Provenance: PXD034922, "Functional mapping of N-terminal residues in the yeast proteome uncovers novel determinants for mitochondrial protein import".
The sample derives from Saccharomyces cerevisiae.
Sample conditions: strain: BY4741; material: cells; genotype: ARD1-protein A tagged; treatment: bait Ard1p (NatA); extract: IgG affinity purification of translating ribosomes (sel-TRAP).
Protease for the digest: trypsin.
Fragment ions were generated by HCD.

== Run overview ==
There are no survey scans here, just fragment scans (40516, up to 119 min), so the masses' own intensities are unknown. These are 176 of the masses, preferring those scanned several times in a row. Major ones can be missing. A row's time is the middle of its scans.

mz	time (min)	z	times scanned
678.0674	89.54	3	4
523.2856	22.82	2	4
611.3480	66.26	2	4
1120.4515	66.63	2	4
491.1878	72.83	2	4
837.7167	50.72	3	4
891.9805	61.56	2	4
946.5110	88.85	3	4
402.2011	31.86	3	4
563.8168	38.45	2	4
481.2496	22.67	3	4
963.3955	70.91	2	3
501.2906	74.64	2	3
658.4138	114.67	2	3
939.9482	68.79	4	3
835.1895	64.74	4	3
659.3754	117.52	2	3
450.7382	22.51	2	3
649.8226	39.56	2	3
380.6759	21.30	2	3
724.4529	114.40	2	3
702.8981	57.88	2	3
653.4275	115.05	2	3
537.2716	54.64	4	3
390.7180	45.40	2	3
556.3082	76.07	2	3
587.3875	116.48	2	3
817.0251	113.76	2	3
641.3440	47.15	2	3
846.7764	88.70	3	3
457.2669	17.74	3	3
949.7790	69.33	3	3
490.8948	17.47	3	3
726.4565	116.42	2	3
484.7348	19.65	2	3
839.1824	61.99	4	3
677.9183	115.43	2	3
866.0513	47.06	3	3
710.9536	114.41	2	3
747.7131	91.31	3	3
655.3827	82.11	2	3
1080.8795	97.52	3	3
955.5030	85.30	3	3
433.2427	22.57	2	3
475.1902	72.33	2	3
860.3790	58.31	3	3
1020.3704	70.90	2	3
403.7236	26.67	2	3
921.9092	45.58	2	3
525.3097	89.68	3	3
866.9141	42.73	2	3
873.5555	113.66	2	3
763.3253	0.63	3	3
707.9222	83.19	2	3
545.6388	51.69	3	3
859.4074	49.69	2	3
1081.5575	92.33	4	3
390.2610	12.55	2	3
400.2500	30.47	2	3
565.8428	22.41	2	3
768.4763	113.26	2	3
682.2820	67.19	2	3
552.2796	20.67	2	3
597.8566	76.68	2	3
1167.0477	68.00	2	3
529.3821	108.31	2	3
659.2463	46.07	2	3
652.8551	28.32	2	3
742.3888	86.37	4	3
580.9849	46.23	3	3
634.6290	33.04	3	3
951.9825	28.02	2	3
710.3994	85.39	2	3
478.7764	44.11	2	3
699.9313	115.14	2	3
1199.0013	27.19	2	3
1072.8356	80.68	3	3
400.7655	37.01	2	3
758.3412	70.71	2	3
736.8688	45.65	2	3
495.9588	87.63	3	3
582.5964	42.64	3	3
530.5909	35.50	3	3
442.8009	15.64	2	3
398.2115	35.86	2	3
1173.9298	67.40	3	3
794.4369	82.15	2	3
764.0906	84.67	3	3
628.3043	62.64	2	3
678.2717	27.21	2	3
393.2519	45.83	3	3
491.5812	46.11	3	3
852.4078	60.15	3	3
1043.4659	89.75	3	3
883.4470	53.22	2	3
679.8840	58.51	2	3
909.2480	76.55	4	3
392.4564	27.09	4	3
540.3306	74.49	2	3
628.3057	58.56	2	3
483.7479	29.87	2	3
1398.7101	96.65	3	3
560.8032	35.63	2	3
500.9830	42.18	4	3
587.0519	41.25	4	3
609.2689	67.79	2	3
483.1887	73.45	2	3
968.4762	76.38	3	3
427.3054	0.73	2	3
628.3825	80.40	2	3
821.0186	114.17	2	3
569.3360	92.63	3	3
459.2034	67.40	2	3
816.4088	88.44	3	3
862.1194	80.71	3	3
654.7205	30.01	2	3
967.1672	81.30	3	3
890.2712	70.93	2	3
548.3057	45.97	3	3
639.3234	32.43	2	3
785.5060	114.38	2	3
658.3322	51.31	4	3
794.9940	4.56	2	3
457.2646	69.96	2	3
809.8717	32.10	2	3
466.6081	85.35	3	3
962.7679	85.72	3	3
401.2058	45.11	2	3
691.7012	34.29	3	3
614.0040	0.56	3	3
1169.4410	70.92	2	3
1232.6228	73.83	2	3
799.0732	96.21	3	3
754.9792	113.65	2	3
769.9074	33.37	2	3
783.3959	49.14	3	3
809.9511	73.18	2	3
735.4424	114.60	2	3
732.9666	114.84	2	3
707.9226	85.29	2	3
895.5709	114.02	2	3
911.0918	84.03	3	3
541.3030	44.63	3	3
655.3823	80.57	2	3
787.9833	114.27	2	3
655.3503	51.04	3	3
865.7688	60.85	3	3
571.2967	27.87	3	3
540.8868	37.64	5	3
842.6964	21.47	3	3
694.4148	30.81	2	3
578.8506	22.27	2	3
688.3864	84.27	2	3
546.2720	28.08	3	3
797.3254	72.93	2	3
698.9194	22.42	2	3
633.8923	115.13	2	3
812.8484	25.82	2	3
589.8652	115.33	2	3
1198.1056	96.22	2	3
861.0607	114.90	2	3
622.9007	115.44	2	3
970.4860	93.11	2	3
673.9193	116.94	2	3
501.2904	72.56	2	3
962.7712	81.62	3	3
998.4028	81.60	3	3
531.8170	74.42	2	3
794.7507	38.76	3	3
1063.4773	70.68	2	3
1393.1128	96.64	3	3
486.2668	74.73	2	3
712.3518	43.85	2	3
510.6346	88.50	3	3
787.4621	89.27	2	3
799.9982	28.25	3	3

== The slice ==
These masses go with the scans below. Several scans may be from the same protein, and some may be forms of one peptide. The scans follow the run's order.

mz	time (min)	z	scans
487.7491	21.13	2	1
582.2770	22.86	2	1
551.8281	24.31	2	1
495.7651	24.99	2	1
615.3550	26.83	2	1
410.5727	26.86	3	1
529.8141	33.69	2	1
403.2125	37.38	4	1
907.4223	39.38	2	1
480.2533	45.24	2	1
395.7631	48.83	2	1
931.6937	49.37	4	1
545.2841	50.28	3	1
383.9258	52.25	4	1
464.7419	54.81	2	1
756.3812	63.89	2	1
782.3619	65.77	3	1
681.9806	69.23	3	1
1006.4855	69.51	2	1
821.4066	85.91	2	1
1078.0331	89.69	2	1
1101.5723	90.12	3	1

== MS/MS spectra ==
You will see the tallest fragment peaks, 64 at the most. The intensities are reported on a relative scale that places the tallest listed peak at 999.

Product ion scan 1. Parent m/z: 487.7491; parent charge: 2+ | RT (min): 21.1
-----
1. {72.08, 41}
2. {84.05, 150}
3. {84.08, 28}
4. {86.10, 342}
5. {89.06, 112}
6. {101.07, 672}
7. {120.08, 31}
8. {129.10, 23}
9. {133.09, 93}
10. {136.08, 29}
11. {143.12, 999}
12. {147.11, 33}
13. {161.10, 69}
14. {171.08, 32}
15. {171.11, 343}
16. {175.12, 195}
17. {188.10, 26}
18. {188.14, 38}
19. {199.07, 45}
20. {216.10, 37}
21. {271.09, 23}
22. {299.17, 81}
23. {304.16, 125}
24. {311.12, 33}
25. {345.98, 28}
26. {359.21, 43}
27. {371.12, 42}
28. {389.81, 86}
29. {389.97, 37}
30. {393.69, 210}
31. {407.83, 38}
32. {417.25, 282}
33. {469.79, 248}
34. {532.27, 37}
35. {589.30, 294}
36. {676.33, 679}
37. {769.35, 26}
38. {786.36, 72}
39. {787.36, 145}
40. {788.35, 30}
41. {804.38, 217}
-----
Matched peaks:
- y1, 175.12
- y2, 304.16
- y3, 417.25
- y4, 532.27
- y5, 589.30
- y6, 676.33
- y7, 804.38
- b2, 171.11
- b3, 299.17
- y7-NH3, 787.36
- y7-H2O 2+, 393.69
- a2, 143.12
- internal QS-CO, 188.10
- internal QS, 216.10
- imm(E-H2O), 84.05
- imm(L/I), 86.10
- imm(Q), 101.07
Leading candidate: GLQSGDLER
Confidence: almost certain

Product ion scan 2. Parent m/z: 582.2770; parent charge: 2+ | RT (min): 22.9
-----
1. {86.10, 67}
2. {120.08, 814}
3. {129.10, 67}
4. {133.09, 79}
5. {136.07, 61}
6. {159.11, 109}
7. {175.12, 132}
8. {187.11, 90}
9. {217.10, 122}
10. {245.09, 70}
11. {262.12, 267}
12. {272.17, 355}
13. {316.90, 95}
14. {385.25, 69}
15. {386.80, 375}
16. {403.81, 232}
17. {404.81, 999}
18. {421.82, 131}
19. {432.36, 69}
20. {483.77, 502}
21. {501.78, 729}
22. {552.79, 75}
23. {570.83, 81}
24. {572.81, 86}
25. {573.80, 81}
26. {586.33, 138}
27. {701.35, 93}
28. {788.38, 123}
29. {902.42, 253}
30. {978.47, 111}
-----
Matched peaks:
- y1, 175.12
- y2, 272.17
- y3, 385.25
- y5, 586.33
- y6, 701.35
- y7, 788.38
- y8, 902.42
- b2, 262.12
- b2-NH3, 245.09
- imm(L/I), 86.10
- imm(F), 120.08
Leading candidate: FNNSN[Deamidated]NSIPR
Confidence: highly likely

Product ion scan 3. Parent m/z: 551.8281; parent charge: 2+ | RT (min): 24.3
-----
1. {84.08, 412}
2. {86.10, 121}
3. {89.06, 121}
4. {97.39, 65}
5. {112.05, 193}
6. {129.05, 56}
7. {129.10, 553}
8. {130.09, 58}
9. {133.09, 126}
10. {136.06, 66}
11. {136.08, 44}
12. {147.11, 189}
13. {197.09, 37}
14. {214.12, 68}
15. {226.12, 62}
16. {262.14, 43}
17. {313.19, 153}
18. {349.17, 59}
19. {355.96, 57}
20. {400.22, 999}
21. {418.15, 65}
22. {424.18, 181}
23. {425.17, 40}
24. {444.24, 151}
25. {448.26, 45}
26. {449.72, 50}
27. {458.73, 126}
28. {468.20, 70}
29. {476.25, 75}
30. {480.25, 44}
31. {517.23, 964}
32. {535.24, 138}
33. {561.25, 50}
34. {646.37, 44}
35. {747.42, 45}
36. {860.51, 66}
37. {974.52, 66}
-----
Matched peaks:
- y1, 147.11
- y2, 262.14
- y3, 349.17
- y6, 646.37
- y7, 747.42
- y8, 860.51
- y1-H2O, 129.10
- y1-NH3, 130.09
- y4-H2O, 444.24
- b2-NH3, 226.12
- imm(K-NH3), 84.08
- imm(L/I), 86.10
Leading candidate: KNITLAISDK
Confidence: highly likely

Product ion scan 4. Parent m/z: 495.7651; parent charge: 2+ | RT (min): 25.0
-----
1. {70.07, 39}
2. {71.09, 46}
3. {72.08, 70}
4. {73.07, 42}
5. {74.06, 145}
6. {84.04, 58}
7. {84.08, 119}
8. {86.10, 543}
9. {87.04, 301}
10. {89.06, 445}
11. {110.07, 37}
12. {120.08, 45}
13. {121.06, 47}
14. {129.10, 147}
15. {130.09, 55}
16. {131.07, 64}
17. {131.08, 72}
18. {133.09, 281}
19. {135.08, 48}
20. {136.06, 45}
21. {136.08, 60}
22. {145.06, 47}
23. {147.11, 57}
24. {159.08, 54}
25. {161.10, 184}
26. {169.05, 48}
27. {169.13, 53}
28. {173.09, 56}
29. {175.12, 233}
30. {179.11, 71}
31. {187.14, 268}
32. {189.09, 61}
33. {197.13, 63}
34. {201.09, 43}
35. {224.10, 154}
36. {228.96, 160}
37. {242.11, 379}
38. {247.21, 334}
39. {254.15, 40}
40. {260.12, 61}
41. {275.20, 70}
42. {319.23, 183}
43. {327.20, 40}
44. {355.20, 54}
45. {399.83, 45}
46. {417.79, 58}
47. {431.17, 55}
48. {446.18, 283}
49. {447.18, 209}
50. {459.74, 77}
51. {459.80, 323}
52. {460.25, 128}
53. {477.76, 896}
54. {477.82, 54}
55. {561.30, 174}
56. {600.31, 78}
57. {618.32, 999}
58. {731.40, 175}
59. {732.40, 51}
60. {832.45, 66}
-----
Matched peaks:
- y1, 175.12
- y4, 460.25
- y5, 561.30
- y6, 618.32
- y7, 731.40
- y8, 832.45
- b2, 159.08
- b3, 260.12
- y6-H2O, 600.31
- b3-H2O, 242.11
- b4-H2O, 355.20
- a2, 131.08
- imm(T), 74.06
- imm(L/I), 86.10
Leading candidate: GTTIGTGLDR
Confidence: almost certain

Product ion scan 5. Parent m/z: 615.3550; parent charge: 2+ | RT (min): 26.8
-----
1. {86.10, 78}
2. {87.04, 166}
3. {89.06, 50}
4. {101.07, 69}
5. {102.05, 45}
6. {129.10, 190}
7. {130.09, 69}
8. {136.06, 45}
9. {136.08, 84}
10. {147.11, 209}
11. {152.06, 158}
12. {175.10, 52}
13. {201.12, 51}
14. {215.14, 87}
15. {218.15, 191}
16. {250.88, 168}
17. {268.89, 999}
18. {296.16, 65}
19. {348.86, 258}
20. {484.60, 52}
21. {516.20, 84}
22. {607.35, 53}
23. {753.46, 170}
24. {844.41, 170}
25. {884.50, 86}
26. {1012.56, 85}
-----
Matched peaks:
- y1, 147.11
- y2, 218.15
- b6, 753.46
- b7, 884.50
- b8, 1012.56
- y1-H2O, 129.10
- y1-NH3, 130.09
- y2-NH3, 201.12
- imm(L/I), 86.10
- imm(Q), 101.07
- imm(E), 102.05
Leading candidate: LRQELLMQAK
Confidence: highly likely

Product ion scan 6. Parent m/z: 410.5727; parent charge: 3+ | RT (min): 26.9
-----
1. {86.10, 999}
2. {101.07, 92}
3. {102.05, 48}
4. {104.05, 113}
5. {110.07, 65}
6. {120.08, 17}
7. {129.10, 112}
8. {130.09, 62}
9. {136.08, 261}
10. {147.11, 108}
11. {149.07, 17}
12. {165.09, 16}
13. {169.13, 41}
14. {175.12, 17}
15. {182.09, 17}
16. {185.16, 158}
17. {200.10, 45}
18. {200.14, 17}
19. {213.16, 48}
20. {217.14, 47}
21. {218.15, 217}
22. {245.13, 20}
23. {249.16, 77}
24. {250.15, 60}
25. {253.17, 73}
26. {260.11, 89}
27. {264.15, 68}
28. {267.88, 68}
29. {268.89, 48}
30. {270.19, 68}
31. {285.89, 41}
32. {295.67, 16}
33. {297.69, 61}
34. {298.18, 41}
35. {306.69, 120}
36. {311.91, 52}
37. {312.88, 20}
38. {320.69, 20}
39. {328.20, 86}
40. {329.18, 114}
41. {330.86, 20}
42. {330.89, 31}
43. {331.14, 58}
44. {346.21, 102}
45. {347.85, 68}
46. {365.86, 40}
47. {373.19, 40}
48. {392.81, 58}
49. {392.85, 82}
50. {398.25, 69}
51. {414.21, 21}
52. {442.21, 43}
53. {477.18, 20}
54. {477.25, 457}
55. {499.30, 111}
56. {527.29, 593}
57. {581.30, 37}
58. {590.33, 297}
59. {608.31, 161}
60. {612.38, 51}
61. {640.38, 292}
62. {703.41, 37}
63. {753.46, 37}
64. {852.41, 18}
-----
Same neutral mass as scan 5, at another charge and at about the same time. The peaks in common include scan 5's b6, y1 and y2.
Matched peaks:
- y1, 147.11
- y2, 218.15
- y3, 346.21
- y4, 477.25
- y5, 590.33
- y5 2+, 295.67
- y6, 703.41
- b2, 270.19
- b3, 398.25
- b4, 527.29
- b4 2+, 264.15
- b5, 640.38
- b5 2+, 320.69
- b6, 753.46
- y1-H2O, 129.10
- y1-NH3, 130.09
- y2-H2O, 200.14
- y3-H2O, 328.20
- y3-NH3, 329.18
- b2-NH3, 253.17
- a4, 499.30
- a5, 612.38
- internal QA, 200.10
- internal LM-CO, 217.14
- internal LM, 245.13
- internal MQ, 260.11
- internal MQA, 331.14
- internal LMQ, 373.19
- internal RQE, 414.21
- imm(L/I), 86.10
- imm(Q), 101.07
- imm(E), 102.05
- imm(M), 104.05
Leading candidate: LRQELLMQAK
Confidence: almost certain

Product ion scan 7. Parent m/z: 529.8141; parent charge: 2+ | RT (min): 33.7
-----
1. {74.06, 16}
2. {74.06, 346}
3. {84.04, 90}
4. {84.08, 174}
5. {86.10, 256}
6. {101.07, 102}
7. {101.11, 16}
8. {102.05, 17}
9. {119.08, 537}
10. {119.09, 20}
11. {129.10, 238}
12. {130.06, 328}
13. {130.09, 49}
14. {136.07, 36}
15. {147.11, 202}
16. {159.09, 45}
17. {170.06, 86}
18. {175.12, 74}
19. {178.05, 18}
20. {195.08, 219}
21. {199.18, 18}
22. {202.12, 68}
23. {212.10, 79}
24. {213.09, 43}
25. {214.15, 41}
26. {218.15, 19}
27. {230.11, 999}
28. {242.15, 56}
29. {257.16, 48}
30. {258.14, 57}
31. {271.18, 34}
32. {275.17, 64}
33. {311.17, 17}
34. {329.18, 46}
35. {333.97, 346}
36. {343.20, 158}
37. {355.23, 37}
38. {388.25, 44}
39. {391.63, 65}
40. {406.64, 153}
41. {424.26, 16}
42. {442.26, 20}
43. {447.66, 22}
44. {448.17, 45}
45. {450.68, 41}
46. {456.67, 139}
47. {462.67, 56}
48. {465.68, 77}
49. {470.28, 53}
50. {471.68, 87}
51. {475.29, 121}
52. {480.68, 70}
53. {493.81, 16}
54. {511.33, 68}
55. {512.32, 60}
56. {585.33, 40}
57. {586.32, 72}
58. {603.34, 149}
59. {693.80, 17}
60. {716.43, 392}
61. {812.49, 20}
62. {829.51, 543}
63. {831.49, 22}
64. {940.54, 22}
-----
Matched peaks:
- y1, 147.11
- y2, 275.17
- y3, 388.25
- y4, 475.29
- y5, 603.34
- y6, 716.43
- y7, 829.51
- b2, 230.11
- b3, 343.20
- y1-H2O, 129.10
- y1-NH3, 130.09
- y2-H2O, 257.16
- y2-NH3, 258.14
- y5-H2O, 585.33
- y5-NH3, 586.32
- y7-NH3, 812.49
- y8-NH3, 940.54
- y8-H2O 2+, 470.28
- b2-H2O, 212.10
- b2-NH3, 213.09
- a1, 74.06
- a2, 202.12
- internal QI-CO, 214.15
- internal QI, 242.15
- internal LQS-H2O, 311.17
- internal LQS, 329.18
- internal QIL, 355.23
- internal ILQS, 442.26
- imm(Q-NH3), 84.04
- imm(K-NH3), 84.08
- imm(L/I), 86.10
- imm(Q), 101.07
- imm(K), 101.11
Leading candidate: TQILQSLQK
Confidence: almost certain

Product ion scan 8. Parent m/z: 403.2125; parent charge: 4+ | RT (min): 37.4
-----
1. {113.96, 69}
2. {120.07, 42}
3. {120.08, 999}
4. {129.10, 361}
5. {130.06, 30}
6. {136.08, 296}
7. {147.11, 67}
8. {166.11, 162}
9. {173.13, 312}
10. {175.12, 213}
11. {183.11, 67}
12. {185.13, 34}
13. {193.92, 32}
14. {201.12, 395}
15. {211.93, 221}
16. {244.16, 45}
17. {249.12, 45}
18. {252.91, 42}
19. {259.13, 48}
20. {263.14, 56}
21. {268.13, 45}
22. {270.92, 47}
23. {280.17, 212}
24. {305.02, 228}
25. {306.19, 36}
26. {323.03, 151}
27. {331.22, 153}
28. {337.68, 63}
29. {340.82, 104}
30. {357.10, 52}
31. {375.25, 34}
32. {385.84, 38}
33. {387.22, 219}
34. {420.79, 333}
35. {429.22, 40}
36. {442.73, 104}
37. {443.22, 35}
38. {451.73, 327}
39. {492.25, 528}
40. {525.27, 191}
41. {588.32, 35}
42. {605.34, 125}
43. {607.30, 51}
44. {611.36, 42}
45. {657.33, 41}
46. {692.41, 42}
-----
Matched peaks:
- y1, 175.12
- y2, 331.22
- y2 2+, 166.11
- y4 2+, 280.17
- y5 2+, 337.68
- y6 2+, 387.22
- y7 2+, 451.73
- y8 2+, 525.27
- y3-NH3, 429.22
- y5-NH3, 657.33
- y7-H2O 2+, 442.73
- b4-NH3, 443.22
- internal TF, 249.12
- imm(F), 120.08
Leading candidate: FKPSTFEVDLDRR
Confidence: almost certain

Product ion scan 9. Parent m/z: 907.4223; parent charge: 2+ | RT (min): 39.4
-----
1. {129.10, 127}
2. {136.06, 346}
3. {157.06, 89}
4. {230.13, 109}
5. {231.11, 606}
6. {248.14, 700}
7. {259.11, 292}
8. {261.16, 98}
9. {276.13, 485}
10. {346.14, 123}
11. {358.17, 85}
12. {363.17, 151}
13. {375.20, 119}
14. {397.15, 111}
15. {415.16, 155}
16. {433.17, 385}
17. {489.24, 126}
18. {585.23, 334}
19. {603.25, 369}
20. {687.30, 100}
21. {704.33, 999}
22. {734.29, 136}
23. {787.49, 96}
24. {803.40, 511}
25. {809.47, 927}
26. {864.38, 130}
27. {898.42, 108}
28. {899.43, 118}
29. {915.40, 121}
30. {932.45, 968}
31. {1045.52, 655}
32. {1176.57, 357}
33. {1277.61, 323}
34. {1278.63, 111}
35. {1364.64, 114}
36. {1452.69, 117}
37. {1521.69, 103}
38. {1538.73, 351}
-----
Matched peaks:
- y2, 261.16
- y3, 375.20
- y4, 489.24
- y6, 704.33
- y7, 803.40
- y8, 932.45
- y9, 1045.52
- y10, 1176.57
- y11, 1277.61
- y12, 1364.64
- y14, 1538.73
- b2, 276.13
- b3, 363.17
- y1-H2O, 129.10
- y3-NH3, 358.17
- y6-NH3, 687.30
- y8-NH3, 915.40
- y14-NH3, 1521.69
- b2-NH3, 259.11
- b3-NH3, 346.14
- b4-NH3, 433.17
- b8-H2O, 864.38
- a2, 248.14
- prec-H2O 2+, 898.42
Leading candidate: QFSSSTMIEVTNNNNK
Confidence: almost certain

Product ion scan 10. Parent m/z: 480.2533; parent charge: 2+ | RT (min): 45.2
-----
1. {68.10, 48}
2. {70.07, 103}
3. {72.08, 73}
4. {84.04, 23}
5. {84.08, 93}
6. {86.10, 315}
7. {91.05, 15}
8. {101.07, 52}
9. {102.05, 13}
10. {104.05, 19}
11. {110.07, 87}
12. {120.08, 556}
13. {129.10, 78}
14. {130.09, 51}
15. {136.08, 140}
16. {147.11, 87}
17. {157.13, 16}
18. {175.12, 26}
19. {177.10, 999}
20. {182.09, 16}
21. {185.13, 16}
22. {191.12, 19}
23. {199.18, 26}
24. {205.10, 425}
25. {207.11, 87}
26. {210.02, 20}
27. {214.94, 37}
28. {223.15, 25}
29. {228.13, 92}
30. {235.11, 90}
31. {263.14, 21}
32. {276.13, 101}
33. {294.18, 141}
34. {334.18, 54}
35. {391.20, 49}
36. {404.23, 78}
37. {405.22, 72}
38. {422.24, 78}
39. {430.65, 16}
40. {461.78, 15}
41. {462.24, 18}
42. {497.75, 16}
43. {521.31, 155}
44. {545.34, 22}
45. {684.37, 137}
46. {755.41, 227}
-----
Matched peaks:
- y1, 147.11
- y2, 294.18
- y3, 422.24
- y4, 521.31
- y5, 684.37
- y6, 755.41
- b2, 205.10
- b3, 276.13
- y1-H2O, 129.10
- y1-NH3, 130.09
- y3-H2O, 404.23
- y3-NH3, 405.22
- y5-NH3 2+, 334.18
- a2, 177.10
- internal AY-CO, 207.11
- internal VQ, 228.13
- internal AY, 235.11
- internal YV, 263.14
- internal YVQ, 391.20
- internal AYVQ, 462.24
- imm(V), 72.08
- imm(Q-NH3), 84.04
- imm(K-NH3), 84.08
- imm(Q), 101.07
- imm(F), 120.08
- imm(Y), 136.08
Leading candidate: GFAYVQFK
Confidence: almost certain

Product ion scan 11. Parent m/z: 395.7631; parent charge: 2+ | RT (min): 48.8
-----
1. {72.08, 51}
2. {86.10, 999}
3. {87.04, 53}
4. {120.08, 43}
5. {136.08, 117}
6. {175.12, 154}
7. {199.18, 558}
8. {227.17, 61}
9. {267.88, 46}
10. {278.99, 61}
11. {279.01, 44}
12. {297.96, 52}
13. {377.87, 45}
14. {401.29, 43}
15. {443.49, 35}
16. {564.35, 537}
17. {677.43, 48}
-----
Matched peaks:
- y5, 564.35
- y6, 677.43
- b2, 227.17
- a2, 199.18
- imm(L/I), 86.10
- imm(F), 120.08
Leading candidate: LLKFAAK
Confidence: more likely than not

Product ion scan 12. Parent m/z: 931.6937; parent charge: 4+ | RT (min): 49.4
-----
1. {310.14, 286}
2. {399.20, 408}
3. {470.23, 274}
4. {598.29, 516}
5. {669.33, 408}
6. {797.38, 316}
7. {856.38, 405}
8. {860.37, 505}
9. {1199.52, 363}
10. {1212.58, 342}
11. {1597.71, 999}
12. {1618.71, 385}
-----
Matched peaks:
- y7, 856.38
- y10, 1199.52
- y14, 1597.71
- b4, 399.20
- b5, 470.23
- b6, 598.29
- b7, 669.33
- b8, 797.38
- y22-NH3 2+, 1212.58
Leading candidate: AQAQAQAQAQSQAQTSIEALTPTEATNQSDTNEYK via the M+1 peak
Confidence: about even

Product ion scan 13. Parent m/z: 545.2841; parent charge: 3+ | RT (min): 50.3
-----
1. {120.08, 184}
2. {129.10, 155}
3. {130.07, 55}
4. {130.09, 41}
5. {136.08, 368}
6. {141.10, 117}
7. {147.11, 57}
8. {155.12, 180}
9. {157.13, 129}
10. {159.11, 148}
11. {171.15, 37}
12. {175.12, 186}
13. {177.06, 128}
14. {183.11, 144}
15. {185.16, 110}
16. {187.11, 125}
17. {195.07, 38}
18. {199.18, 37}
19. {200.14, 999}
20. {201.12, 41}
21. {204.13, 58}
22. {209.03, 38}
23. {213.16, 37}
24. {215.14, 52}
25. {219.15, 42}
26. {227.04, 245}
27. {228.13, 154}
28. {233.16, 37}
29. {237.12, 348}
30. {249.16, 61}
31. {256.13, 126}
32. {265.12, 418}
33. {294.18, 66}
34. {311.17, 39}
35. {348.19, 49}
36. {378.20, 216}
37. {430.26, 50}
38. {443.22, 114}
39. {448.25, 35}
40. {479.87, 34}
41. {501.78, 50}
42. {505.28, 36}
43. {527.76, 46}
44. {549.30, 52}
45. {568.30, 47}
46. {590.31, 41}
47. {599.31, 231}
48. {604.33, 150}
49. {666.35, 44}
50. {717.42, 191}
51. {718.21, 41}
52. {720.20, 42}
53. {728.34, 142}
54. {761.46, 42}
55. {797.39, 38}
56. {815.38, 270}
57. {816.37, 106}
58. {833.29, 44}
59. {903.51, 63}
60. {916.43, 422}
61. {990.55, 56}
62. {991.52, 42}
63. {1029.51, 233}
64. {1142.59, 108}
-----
Matched peaks:
- y1, 175.12
- y3, 443.22
- y5, 599.31
- y6, 728.34
- y7, 815.38
- y8, 916.43
- y9, 1029.51
- y10, 1142.59
- b2, 228.13
- b3-H2O, 311.17
- a2, 200.14
- internal IT, 215.14
- internal TY-CO, 237.12
- internal TY, 265.12
- internal ITY, 378.20
- imm(Y), 136.08
Leading candidate: NITYLLTSEGVMHR
Confidence: almost certain

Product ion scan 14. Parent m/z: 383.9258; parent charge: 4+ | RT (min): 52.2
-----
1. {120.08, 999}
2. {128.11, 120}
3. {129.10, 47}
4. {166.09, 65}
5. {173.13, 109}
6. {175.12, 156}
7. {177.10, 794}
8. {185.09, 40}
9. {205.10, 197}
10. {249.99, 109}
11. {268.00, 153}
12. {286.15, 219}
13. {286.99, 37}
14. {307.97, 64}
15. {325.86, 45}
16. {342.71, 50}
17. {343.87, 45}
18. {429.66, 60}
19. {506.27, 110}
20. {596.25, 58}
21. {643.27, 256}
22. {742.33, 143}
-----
Matched peaks: none made
Leading candidate: unidentified

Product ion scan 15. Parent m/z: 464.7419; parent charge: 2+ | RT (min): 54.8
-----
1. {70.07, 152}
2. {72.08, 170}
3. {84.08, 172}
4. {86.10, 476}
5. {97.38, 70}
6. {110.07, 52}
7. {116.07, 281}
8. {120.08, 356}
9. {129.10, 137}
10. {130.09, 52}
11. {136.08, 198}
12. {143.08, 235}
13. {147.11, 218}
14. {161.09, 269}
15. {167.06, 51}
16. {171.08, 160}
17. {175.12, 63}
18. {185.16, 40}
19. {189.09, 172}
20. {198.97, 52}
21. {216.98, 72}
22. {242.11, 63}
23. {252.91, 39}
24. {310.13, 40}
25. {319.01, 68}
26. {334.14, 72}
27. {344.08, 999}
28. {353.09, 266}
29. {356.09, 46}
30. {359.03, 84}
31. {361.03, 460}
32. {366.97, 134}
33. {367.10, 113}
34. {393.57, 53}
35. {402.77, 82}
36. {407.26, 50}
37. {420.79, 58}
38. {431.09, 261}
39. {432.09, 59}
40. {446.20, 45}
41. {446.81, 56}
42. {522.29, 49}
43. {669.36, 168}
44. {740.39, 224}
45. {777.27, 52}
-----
Matched peaks:
- y1, 147.11
- y3, 407.26
- y4, 522.29
- y5, 669.36
- y6, 740.39
- b2, 189.09
- y1-H2O, 129.10
- y1-NH3, 130.09
- b2-H2O, 171.08
- b3-H2O, 242.11
- a2, 161.09
- internal AFD, 334.14
- imm(K-NH3), 84.08
- imm(L/I), 86.10
- imm(F), 120.08
Leading candidate: STAFDFLK
Confidence: almost certain

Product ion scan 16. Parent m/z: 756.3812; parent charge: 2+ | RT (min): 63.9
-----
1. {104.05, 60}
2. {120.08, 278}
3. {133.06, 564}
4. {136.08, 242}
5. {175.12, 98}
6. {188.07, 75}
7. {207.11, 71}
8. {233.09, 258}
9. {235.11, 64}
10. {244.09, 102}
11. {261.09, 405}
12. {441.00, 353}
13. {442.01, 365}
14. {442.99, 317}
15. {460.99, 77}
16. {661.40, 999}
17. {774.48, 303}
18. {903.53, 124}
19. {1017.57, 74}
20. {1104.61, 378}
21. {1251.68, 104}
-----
Matched peaks:
- y1, 175.12
- y5, 661.40
- y6, 774.48
- y7, 903.53
- y8, 1017.57
- y9, 1104.61
- y10, 1251.68
- b2, 261.09
- a2, 233.09
- internal FS-CO, 207.11
- internal FS, 235.11
- internal NE, 244.09
- imm(M), 104.05
- imm(F), 120.08
- imm(Y), 136.08
Leading candidate: MEFSNEIPIYIR
Confidence: almost certain

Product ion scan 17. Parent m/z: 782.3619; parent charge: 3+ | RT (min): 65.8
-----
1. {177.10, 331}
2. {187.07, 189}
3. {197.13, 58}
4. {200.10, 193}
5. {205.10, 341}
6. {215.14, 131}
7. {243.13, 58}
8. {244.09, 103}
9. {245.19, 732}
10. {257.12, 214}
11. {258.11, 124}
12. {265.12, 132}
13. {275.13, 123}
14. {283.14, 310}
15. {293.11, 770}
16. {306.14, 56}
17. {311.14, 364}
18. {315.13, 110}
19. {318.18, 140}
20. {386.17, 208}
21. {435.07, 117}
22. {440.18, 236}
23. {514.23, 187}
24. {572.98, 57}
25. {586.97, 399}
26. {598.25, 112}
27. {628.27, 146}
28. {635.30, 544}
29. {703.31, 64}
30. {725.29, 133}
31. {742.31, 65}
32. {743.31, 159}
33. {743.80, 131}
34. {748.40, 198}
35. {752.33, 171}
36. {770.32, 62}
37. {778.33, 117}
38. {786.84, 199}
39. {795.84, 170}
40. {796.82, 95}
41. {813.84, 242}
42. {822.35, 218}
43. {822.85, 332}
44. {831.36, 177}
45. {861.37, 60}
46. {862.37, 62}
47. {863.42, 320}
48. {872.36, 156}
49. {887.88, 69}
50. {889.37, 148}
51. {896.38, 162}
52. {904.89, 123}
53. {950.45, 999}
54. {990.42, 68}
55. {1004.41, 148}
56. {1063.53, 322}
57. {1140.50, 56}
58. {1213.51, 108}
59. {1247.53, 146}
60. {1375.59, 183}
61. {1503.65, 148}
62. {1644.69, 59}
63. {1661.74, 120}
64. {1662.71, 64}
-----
Matched peaks: none made
Leading candidate: unknown

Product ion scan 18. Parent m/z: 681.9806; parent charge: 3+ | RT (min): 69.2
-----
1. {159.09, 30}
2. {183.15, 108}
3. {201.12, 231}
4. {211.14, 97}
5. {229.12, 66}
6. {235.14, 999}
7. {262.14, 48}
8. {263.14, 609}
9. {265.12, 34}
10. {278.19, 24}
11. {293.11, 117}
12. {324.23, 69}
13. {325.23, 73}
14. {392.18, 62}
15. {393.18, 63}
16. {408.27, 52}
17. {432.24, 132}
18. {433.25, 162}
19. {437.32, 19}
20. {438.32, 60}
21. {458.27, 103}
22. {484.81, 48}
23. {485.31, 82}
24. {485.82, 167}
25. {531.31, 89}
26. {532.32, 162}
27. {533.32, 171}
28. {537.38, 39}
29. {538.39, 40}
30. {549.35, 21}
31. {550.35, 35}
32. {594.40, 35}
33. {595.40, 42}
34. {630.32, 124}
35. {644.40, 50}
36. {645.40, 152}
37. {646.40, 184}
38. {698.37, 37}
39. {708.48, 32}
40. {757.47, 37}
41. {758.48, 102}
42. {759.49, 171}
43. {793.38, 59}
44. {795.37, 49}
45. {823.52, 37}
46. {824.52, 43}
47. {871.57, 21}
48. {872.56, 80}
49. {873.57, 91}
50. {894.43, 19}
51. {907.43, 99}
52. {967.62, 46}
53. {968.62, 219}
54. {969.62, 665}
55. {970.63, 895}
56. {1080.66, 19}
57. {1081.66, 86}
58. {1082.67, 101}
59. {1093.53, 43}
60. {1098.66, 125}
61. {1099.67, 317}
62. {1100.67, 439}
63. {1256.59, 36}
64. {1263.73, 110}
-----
Matched peaks:
- y4, 458.27
- y6, 630.32
- y7, 793.38
- y8, 907.43
- y10, 1093.53
- y11, 1256.59
- b2, 229.12
- a2, 201.12
Leading candidate: DIEDMALYSVNYGDSPVR
Confidence: highly likely

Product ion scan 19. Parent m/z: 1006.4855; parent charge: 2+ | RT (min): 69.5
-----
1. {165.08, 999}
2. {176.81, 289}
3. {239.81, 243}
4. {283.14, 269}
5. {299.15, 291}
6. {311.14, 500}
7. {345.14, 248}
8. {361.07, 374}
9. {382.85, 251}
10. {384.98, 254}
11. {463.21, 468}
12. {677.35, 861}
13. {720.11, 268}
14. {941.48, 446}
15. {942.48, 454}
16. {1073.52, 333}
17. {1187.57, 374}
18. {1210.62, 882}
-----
Matched peaks:
- y5, 463.21
- y7, 677.35
- y12, 1210.62
- b2, 311.14
- a2, 283.14
- internal TNE, 345.14
Leading candidate: FYTNEFGTYLVTIGSDGK
Confidence: about even

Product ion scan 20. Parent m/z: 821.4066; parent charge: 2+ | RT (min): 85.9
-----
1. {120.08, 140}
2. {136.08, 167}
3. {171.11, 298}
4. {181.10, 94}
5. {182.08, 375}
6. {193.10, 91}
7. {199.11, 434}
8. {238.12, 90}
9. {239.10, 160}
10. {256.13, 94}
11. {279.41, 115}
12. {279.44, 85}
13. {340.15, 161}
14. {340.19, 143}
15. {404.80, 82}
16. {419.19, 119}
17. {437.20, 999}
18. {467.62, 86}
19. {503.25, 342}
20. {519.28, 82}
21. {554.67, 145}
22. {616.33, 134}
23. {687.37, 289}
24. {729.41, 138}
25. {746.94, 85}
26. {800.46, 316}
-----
Matched peaks:
- y1, 182.08
- y2, 239.10
- y3, 340.15
- y4, 437.20
- b6, 687.37
- b7, 800.46
- y4-H2O, 419.19
- internal PT-CO, 171.11
- internal PT-H2O, 181.10
- internal PT, 199.11
- internal PTG-H2O, 238.12
- internal PTG, 256.13
- internal PIE, 340.19
- internal PIEY, 503.25
- internal IEYL, 519.28
- internal PIEYL, 616.33
- internal PIEYLL, 729.41
- imm(F), 120.08
- imm(Y), 136.08
Leading candidate: APIEYLLFEEPTGY
Confidence: highly likely

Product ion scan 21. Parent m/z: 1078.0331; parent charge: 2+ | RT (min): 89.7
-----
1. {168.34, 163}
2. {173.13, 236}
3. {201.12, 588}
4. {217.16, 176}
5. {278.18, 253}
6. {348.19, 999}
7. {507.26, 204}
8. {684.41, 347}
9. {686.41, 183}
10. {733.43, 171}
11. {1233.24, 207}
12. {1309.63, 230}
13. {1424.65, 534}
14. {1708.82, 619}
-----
Matched peaks:
- y10, 1309.63
- y11, 1424.65
- y14, 1708.82
- b2, 201.12
- b3, 348.19
- a2, 173.13
Leading candidate: SIFVGNLDFEEIEESLWK
Confidence: highly likely

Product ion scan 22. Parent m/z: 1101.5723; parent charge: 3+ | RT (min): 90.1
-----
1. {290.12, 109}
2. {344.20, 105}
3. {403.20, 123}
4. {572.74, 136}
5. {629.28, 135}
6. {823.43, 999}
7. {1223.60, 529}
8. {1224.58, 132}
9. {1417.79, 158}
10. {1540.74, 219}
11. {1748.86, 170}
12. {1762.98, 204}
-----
Matched peaks:
- y7, 823.43
- y13, 1417.79
- y16, 1762.98
- b10 2+, 572.74
- b11 2+, 629.28
- b14, 1540.74
Leading candidate: IMGHYENANNLLAVPTFPLSLLAPPTSFFK
Confidence: about even

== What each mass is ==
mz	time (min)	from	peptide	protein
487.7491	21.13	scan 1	GLQSGDLER	NOP56
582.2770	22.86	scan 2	FNNSN[Deamidated]NSIPR	SVL3
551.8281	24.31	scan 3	KNITLAISDK	NOP56
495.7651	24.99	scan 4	GTTIGTGLDR	NOP12
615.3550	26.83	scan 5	LRQELLMQAK	SVL3
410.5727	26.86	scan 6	LRQELLMQAK	SVL3
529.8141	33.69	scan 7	TQILQSLQK	SVL3
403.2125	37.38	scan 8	FKPSTFEVDLDRR	PEP5
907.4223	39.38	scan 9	QFSSSTMIEVTNNNNK	SVL3
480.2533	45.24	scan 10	GFAYVQFK	NOP12
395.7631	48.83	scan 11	LLKFAAK (uncertain)	VAS1, if the peptide is right
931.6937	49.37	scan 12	AQAQAQAQAQSQAQTSIEALTPTEATNQSDTNEYK via the M+1 peak (uncertain)	SVL3, if the peptide is right
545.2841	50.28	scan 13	NITYLLTSEGVMHR	PEP5
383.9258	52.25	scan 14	not assigned	-
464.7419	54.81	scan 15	STAFDFLK	IRA2
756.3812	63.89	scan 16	MEFSNEIPIYIR	IRA2
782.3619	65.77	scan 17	not assigned	-
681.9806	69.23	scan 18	DIEDMALYSVNYGDSPVR	SVL3
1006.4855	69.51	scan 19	FYTNEFGTYLVTIGSDGK (uncertain)	MAK11, if the peptide is right
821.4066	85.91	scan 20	APIEYLLFEEPTGY	NOP56
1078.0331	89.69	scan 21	SIFVGNLDFEEIEESLWK	NOP12
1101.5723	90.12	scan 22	IMGHYENANNLLAVPTFPLSLLAPPTSFFK (uncertain)	SSH1, if the peptide is right

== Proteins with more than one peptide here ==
- Scans 1, 3 and 20: 3 peptides of Nucleolar protein 56 (NOP56, Q12460). These scans cover residues 2-15, 94-103 and 141-149 of its 504 residues.
- Scans 2, 5, 6, 7, 9 and 18: 5 peptides of Styryl dye vacuolar localization protein 3 (SVL3, Q03088). These scans cover residues 356-364, 386-395, 457-474, 539-548 and 712-727 of its 825 residues. Scan 12 may belong here too.
- Scans 4, 10 and 21: 3 peptides of Nucleolar protein 12 (NOP12, Q08208). These scans cover residues 280-297, 321-328 and 375-384 of its 459 residues.
- Scans 8 and 13: 2 peptides of E3 ubiquitin-protein ligase PEP5 (PEP5, P12868). These scans cover residues 333-346 and 594-606 of its 1029 residues.
- Scans 15 and 16: 2 peptides of Inhibitory regulator protein IRA2 (IRA2, P19158). These scans cover residues 1998-2009 and 2858-2865 of its 3079 residues.